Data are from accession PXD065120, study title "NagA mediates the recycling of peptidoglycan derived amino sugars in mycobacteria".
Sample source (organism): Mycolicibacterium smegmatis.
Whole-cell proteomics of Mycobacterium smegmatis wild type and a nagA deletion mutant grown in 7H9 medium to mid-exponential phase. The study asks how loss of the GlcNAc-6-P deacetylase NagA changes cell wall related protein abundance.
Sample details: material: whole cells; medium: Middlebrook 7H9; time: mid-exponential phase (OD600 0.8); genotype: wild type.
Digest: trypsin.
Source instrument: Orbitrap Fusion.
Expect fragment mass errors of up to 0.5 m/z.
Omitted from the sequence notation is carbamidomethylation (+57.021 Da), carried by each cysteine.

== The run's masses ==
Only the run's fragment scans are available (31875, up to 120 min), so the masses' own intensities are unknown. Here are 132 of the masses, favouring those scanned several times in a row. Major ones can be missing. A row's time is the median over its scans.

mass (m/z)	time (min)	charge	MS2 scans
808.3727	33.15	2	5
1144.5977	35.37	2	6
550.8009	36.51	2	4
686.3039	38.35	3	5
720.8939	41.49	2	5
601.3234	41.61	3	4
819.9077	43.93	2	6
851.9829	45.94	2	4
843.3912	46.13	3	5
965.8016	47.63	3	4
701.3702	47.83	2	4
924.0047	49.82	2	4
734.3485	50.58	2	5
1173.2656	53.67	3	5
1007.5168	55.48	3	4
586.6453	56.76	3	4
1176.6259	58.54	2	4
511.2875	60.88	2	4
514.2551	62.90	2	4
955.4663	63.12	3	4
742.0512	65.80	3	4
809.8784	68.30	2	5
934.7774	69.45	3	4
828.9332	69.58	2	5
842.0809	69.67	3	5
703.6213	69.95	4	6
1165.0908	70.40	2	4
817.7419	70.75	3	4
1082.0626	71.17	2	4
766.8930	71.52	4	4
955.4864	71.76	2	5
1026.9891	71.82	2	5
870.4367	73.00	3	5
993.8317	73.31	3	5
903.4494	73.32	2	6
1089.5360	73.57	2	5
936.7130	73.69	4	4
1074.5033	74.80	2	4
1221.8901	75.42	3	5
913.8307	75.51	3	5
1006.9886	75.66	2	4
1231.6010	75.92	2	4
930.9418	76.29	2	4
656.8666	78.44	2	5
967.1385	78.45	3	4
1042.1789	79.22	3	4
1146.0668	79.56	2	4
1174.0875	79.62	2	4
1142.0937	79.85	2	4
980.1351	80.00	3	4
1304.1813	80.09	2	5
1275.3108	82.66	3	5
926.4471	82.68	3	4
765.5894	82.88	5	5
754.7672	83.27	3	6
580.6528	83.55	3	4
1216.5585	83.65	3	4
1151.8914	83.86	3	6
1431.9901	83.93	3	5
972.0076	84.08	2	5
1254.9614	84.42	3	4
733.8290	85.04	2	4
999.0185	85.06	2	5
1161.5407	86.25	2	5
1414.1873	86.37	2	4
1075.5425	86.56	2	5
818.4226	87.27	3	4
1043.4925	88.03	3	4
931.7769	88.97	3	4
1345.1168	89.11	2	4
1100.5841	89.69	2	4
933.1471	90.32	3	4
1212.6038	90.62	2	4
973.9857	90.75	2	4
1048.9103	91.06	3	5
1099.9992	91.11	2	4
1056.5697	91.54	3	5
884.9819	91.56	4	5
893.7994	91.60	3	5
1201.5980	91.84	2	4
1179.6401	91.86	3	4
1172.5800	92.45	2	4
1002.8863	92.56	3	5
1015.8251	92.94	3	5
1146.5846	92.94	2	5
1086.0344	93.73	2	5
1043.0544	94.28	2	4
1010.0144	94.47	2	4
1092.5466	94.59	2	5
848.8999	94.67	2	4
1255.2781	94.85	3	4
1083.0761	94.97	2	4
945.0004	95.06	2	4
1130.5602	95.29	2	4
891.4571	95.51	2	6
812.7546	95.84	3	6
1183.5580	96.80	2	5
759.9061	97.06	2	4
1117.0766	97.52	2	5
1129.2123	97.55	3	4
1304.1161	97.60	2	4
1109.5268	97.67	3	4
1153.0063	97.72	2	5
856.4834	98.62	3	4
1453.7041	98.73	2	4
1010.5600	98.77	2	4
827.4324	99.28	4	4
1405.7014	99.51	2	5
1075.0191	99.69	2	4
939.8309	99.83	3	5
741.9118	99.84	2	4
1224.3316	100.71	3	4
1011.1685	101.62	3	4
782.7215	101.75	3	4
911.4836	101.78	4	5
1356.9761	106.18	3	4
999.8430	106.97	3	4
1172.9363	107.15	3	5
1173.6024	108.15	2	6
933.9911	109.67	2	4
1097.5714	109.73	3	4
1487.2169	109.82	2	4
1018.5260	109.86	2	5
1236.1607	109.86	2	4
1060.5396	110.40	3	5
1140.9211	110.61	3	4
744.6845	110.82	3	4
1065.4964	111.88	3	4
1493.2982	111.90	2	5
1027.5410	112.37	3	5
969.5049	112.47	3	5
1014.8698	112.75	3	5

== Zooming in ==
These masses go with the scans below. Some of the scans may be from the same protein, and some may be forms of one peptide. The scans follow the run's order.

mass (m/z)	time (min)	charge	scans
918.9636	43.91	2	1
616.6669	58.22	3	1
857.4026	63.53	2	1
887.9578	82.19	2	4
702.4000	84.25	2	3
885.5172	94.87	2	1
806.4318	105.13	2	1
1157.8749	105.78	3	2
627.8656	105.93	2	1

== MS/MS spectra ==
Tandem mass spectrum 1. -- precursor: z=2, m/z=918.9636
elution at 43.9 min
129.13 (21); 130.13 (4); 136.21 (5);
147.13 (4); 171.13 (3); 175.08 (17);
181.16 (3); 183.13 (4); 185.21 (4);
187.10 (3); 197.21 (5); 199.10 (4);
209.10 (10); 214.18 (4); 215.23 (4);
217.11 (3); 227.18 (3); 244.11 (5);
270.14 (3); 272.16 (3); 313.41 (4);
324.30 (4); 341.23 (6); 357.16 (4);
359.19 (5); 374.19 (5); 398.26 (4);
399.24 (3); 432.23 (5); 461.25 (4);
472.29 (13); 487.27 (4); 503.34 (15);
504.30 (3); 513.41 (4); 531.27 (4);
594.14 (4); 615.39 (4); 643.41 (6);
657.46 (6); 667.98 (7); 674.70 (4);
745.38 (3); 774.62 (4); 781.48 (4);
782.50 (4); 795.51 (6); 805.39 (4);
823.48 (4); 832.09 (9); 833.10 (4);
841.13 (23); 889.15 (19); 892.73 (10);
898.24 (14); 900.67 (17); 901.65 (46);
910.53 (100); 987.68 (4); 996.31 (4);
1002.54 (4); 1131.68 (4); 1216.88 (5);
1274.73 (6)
Annotated peaks:
y1 +R: 175.08
y5: 503.34
y7 +YD: 781.48
b2 +SR: 244.11
b3 +L: 357.16
b4 +D: 472.29
b8: 900.67
b15++: 832.09
b2-NH3: 227.18
immonium Y: 136.21
y5 13C: 504.30
Shortlist:
* SRLDEIADRYDGVTAR (99%)
From: Diaminobutyrate--2-oxoglutarate transaminase (ectB, A0QZ52)

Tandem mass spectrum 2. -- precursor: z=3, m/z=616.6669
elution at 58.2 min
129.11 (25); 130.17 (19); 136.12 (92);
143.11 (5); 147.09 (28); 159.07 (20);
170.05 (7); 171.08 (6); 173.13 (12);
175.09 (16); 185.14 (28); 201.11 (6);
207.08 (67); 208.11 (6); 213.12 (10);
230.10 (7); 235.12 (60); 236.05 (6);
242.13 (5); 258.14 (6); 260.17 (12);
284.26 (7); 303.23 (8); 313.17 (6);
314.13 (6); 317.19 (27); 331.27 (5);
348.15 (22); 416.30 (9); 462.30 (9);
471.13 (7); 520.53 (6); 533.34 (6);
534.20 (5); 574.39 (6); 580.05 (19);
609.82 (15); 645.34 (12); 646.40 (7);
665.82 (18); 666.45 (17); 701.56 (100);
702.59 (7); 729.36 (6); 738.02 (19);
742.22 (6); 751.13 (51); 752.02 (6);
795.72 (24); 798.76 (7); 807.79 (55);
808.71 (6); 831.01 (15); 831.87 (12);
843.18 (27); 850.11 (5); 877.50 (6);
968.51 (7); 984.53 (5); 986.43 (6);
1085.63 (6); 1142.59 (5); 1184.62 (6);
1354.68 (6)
Annotated peaks:
y1 +K: 147.09
y2 +L: 260.17
y3 +G: 317.19
y3++: 159.07
y4 +V: 416.30
y6 +GT: 574.39
y7 +A: 645.34
y11++: 580.05
y13++ +GD: 665.82
y14++ +A: 701.56
y15++ +V: 751.13
y16++ +L: 807.79
y17++ +A: 843.18
b2 +YA: 235.12
b3 +L: 348.15
b13++: 666.45
y1-H2O: 129.11
y2-H2O: 242.13
y10-H2O: 984.53
a2: 207.08
immonium Y: 136.12
Shortlist:
* YALVAGDRDIEAGTVGLK (99%)
From: Histidine--tRNA ligase (hisS, A0QWK7)

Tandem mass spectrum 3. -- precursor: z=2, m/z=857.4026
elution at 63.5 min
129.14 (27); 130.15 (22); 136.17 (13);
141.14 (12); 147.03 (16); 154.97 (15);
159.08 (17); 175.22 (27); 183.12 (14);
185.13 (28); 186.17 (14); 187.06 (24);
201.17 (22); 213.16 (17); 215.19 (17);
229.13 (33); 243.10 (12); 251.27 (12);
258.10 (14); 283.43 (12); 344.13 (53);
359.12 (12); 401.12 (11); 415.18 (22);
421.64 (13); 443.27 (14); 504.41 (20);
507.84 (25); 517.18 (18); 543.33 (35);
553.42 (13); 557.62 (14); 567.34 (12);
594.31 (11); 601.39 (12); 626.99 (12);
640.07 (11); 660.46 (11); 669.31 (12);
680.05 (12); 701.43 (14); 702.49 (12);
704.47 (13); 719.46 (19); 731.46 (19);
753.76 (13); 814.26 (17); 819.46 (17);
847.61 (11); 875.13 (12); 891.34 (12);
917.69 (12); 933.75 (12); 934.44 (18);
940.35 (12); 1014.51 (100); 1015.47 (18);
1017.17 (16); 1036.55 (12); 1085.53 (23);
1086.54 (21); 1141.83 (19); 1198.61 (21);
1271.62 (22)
Annotated peaks:
y1 +R: 175.22
y5: 594.31
y6 +H: 731.46
y9 +PGE: 1014.51
y9++: 507.84
y10 +A: 1085.53
y10++: 543.33
y11 +W: 1271.62
b2 +DL: 229.13
b3 +D: 344.13
b4 +V: 443.27
a2: 201.17
a4: 415.18
a5: 601.39
immonium W: 159.08
y9 13C: 1015.47
Shortlist:
* DLDVWAPGEHNGTFR (99%)
From: Diaminobutyrate--2-oxoglutarate transaminase (ectB, A0QZ52)

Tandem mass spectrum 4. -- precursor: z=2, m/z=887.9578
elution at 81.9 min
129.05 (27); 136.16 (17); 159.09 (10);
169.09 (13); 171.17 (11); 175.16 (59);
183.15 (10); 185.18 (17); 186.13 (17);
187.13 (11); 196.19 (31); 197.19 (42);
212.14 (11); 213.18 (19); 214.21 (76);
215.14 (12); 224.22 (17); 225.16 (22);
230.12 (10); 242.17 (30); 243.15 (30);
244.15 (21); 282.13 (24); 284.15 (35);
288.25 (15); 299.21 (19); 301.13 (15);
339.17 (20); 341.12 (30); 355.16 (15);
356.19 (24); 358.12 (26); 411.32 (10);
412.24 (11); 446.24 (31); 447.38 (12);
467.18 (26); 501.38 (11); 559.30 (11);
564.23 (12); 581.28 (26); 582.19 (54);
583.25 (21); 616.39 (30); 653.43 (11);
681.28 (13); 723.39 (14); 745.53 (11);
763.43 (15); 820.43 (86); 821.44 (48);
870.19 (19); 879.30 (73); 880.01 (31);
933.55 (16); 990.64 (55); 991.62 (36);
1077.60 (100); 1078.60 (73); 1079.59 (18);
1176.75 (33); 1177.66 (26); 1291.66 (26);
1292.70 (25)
Annotated peaks:
y1 +R: 175.16
y4 +GVD: 446.24
y5 +L: 559.30
y6 +G: 616.39
y7 +F: 763.43
y8 +G: 820.43
y9 +I: 933.55
y10 +G: 990.64
y11 +S: 1077.60
y12 +V: 1176.75
y13 +D: 1291.66
b2 +QL: 242.17
b3 +G: 299.21
b4 +G: 356.19
b2-H2O: 224.22
b2-NH3: 225.16
b3-NH3: 282.13
b4-NH3: 339.17
b6-H2O: 581.28
b6-NH3: 582.19
b7-NH3: 681.28
a2: 214.21
parent-H2O++: 879.30
y4 13C: 447.38
b6-NH3 13C: 583.25
y8 13C: 821.44
y10 13C: 991.62
y11 13C: 1078.60
y12 13C: 1177.66
y13 13C: 1292.70
Shortlist:
* QLGGQDVSGIGFGLGVDR (99%)
From: Histidine--tRNA ligase (hisS, A0QWK7)

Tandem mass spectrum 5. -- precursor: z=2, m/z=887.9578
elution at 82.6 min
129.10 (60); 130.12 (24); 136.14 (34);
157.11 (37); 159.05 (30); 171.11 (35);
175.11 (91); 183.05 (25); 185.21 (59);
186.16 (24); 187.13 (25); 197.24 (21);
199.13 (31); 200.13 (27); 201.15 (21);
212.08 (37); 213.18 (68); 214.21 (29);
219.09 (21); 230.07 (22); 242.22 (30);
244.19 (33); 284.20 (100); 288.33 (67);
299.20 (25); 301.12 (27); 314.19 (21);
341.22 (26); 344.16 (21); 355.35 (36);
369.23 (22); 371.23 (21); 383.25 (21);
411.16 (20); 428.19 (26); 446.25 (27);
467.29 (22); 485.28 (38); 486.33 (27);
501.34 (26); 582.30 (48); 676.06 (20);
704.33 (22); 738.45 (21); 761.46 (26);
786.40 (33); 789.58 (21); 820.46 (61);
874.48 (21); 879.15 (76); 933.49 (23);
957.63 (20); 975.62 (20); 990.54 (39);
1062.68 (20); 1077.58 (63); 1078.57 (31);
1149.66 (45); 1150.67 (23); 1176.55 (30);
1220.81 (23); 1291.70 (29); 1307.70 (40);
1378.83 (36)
The same precursor as scan 4. Recurring here: scan 4's y1, y4, y8, y9, y10, y11, y12 and y13.
Annotated peaks:
y1 +R: 175.11
y4 +GVD: 446.25
y8: 820.46
y9 +I: 933.49
y10 +G: 990.54
y11 +S: 1077.58
y12 +V: 1176.55
y13 +D: 1291.70
b2 +QL: 242.22
b3 +G: 299.20
y1-H2O: 157.11
y3-H2O: 371.23
y4-H2O: 428.19
b6-NH3: 582.30
b5-NH3 or y9++: 467.29
parent-H2O++: 879.15
y11 13C: 1078.57
Shortlist:
* QLGGQDVSGIGFGLGVDR (99%)
From: Histidine--tRNA ligase (hisS, A0QWK7)

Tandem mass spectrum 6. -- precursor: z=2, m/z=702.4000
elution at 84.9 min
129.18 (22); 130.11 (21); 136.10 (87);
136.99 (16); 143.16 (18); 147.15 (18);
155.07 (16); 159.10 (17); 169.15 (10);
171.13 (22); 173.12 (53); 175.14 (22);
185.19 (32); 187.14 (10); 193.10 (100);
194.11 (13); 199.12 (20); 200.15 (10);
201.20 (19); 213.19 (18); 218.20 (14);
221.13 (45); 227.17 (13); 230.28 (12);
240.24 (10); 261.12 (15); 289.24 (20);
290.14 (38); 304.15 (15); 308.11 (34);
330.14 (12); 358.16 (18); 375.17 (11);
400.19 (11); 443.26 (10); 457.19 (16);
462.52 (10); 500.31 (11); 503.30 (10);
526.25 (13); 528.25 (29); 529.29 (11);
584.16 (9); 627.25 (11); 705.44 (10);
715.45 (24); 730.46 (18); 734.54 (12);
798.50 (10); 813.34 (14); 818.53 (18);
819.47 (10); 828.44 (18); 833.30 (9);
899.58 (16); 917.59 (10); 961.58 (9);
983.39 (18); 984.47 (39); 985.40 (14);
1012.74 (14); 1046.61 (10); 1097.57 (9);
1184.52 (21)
Annotated peaks:
y1 +R: 175.14
y7: 705.44
y8 +L: 818.53
y9 +V: 917.59
y10 +E: 1046.61
b2 +LL: 227.17
b3 +M: 358.16
y4-NH3: 443.26
y9-H2O: 899.58
a2: 199.12
a3: 330.14
y8 13C: 819.47
Shortlist:
* LLMEVLGTSATLR (90%)
From: Acyl-CoA dehydrogenase (MSMEG_5906, A0R4P4)

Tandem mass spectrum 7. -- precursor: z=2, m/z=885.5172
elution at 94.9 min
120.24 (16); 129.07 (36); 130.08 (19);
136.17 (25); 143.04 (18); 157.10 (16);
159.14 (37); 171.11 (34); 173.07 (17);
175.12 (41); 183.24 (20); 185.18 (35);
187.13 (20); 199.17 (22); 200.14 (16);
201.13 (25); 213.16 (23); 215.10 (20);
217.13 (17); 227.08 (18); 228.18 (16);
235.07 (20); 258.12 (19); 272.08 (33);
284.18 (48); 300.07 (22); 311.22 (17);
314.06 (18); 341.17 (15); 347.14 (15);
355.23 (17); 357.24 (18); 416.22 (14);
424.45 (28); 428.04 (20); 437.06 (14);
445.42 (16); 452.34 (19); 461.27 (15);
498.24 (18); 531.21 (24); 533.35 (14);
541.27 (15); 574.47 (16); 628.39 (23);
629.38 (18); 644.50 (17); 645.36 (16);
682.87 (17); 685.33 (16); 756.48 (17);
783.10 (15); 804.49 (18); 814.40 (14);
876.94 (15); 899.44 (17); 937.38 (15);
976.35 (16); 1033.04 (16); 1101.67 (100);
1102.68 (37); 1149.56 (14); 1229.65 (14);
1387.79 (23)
Annotated peaks:
y1 +R: 175.12
y6: 629.38
y10: 1101.67
y11 +Q: 1229.65
y13 +SA: 1387.79
b2 +VA: 171.11
b3 +L: 284.18
y1-H2O: 157.10
b5-H2O: 452.34
a2: 143.04
a4: 355.23
b6 or y5-NH3: 541.27
immonium Y: 136.17
y10 13C: 1102.68
Shortlist:
* VALVSAQPIYVALNGVR (99%)
From: Acyl-CoA dehydrogenase (MSMEG_5906, A0R4P4)

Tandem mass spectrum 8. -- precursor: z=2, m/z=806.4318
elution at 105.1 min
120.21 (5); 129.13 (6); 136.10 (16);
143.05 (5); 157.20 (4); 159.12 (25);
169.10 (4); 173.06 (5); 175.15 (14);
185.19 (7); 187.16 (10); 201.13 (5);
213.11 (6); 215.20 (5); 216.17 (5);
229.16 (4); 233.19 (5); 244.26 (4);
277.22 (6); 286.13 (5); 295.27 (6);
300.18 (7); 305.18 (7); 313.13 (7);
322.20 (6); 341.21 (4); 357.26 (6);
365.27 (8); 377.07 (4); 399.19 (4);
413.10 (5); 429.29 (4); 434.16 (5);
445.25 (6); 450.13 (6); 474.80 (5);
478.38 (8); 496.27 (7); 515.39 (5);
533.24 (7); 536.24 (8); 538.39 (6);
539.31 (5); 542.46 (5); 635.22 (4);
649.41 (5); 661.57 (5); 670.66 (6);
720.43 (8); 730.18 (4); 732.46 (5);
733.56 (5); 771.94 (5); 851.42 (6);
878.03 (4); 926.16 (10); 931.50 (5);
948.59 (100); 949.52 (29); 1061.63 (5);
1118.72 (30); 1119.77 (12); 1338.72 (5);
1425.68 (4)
Annotated peaks:
y1 +R: 175.15
y2 +F: 322.20
y4 +TL: 536.24
y5 +L: 649.41
y6 +A: 720.43
y7 +M: 851.42
y8 +P: 948.59
y8++: 474.80
y9 +L: 1061.63
y10 +G: 1118.72
y12 +GY: 1338.72
b2 +SV: 187.16
y1-H2O: 157.20
y2-NH3: 305.18
y8-NH3: 931.50
b2-H2O: 169.10
b4-H2O: 313.13
b6-H2O: 533.24
a2: 159.12
immonium F: 120.21
immonium Y: 136.10
y8 13C: 949.52
y10 13C: 1119.77
Shortlist:
* SVSGYGLPMALTLFR (99%)
From: Diaminobutyrate--2-oxoglutarate transaminase (ectB, A0QZ52)

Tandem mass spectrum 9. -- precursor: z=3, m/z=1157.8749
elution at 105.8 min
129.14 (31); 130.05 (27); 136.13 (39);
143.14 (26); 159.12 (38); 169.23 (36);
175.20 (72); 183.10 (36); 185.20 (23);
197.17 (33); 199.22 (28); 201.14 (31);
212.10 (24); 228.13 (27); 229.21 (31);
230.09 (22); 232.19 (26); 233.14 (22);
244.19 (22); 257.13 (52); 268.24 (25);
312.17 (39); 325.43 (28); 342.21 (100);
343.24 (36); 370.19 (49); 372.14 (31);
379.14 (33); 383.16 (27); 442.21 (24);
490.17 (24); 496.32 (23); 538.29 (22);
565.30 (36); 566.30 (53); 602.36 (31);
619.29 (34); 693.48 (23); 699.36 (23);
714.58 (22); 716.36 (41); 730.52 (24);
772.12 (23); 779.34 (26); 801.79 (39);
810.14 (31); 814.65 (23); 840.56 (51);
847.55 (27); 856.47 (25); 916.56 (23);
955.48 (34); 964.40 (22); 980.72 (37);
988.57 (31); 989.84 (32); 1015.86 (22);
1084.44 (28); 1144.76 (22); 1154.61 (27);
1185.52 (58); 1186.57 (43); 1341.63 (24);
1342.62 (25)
Annotated peaks:
y1 +R: 175.20
y2 +G: 232.19
y3 +F: 379.14
y4 +W: 565.30
y5 +Q: 693.48
y6 +F: 840.56
y7 +D: 955.48
y8 +E: 1084.44
y9 +T: 1185.52
y11 +GV: 1341.63
b2 +AG: 129.14
b4 +AG: 257.13
b5 +I: 370.19
b11: 988.57
immonium Y: 136.13
immonium W: 159.12
y9 13C: 1186.57
y11 13C: 1342.62
Shortlist:
* AGAGIPLVHATPMPYDNYFDGVTEDFQWFGR (90%)
From: Diaminobutyrate--2-oxoglutarate transaminase (ectB, A0QZ52)

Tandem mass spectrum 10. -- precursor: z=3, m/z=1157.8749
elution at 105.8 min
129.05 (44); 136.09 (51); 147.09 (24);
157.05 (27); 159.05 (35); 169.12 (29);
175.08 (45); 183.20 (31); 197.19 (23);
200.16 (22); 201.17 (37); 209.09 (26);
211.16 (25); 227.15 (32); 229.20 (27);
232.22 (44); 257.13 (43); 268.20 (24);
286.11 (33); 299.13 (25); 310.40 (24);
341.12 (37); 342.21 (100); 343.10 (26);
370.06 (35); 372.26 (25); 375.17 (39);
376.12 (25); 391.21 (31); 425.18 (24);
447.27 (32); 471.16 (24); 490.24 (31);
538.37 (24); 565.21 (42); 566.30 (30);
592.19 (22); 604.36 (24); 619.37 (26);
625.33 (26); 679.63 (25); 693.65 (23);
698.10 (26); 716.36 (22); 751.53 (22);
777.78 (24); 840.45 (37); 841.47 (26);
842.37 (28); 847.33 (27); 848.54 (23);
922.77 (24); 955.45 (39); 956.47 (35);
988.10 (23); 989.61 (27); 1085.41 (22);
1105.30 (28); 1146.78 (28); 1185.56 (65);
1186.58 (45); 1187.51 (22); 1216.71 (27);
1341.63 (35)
Same precursor as scan 9 and at about the same time. The peaks in common include scan 9's b5, y1, y2, y4, y6, y7, y9 and y11.
Annotated peaks:
y1 +R: 175.08
y2 +G: 232.22
y4 +WF: 565.21
y6 +FQ: 840.45
y7 +D: 955.45
y9 +TE: 1185.56
y11 +GV: 1341.63
b2 +AG: 129.05
b3 +A: 200.16
b4 +G: 257.13
b5 +I: 370.06
b13: 1216.71
y1-H2O: 157.05
y16-H2O++: 989.61
immonium Y: 136.09
immonium W: 159.05
y6 13C: 841.47
y9 13C: 1186.58
Shortlist:
* AGAGIPLVHATPMPYDNYFDGVTEDFQWFGR (99%)
From: Diaminobutyrate--2-oxoglutarate transaminase (ectB, A0QZ52)

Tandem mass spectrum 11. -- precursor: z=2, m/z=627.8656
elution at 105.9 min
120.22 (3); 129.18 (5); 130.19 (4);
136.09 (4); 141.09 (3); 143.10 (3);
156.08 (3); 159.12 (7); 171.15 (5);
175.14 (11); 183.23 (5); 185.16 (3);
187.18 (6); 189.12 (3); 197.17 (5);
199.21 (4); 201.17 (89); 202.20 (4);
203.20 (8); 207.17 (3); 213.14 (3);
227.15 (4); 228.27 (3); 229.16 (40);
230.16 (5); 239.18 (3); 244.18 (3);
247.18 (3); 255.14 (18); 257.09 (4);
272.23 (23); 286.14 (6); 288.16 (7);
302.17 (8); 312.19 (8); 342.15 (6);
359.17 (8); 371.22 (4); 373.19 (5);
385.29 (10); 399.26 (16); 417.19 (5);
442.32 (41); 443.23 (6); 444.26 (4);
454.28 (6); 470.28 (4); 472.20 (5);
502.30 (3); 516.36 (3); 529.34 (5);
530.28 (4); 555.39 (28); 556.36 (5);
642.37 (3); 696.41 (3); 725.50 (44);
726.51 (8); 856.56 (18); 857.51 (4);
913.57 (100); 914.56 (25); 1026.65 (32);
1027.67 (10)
Annotated peaks:
y1 +R: 175.14
y2 +P: 272.23
y3 +L: 385.29
y4 +G: 442.32
y5 +L: 555.39
y7 +VA: 725.50
y8 +M: 856.56
y9 +G: 913.57
y10 +I: 1026.65
b2 +DI: 229.16
b3 +I: 342.15
b4 +G: 399.26
b5 +M: 530.28
y2-NH3: 255.14
a2: 201.17
a4: 371.22
a5: 502.30
y4 13C: 443.23
y5 13C: 556.36
y7 13C: 726.51
y8 13C: 857.51
y9 13C: 914.56
y10 13C: 1027.67
Shortlist:
* DIIGMVALGLPR (99%)
From: Acyl-CoA dehydrogenase (MSMEG_5906, A0R4P4)

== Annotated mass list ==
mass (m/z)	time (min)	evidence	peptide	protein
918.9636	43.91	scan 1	SRLDEIADRYDGVTAR	ectB
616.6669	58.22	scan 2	YALVAGDRDIEAGTVGLK	hisS
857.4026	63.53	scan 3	DLDVWAPGEHNGTFR	ectB
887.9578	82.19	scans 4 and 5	QLGGQDVSGIGFGLGVDR	hisS
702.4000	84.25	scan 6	LLMEVLGTSATLR	Acyl-CoA dehydrogenase (A0R4P4)
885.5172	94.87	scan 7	VALVSAQPIYVALNGVR	Acyl-CoA dehydrogenase (A0R4P4)
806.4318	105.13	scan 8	SVSGYGLPMALTLFR	ectB
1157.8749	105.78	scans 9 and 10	AGAGIPLVHATPMPYDNYFDGVTEDFQWFGR	ectB
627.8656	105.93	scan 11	DIIGMVALGLPR	Acyl-CoA dehydrogenase (A0R4P4)

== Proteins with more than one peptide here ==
- Scans 1, 3, 8, 9 and 10: 4 peptides of Diaminobutyrate--2-oxoglutarate transaminase (ectB, A0QZ52). These scans cover residues 168-198, 279-293, 295-309 and 344-359 of its 428 residues.
- Scans 2, 4 and 5: 2 peptides of Histidine--tRNA ligase (hisS, A0QWK7). These scans cover residues 297-314 and 384-401 of its 426 residues.
- Scans 6, 7 and 11: 3 peptides of Acyl-CoA dehydrogenase (MSMEG_5906, A0R4P4). These scans cover residues 246-262, 332-344 and 378-389 of its 392 residues.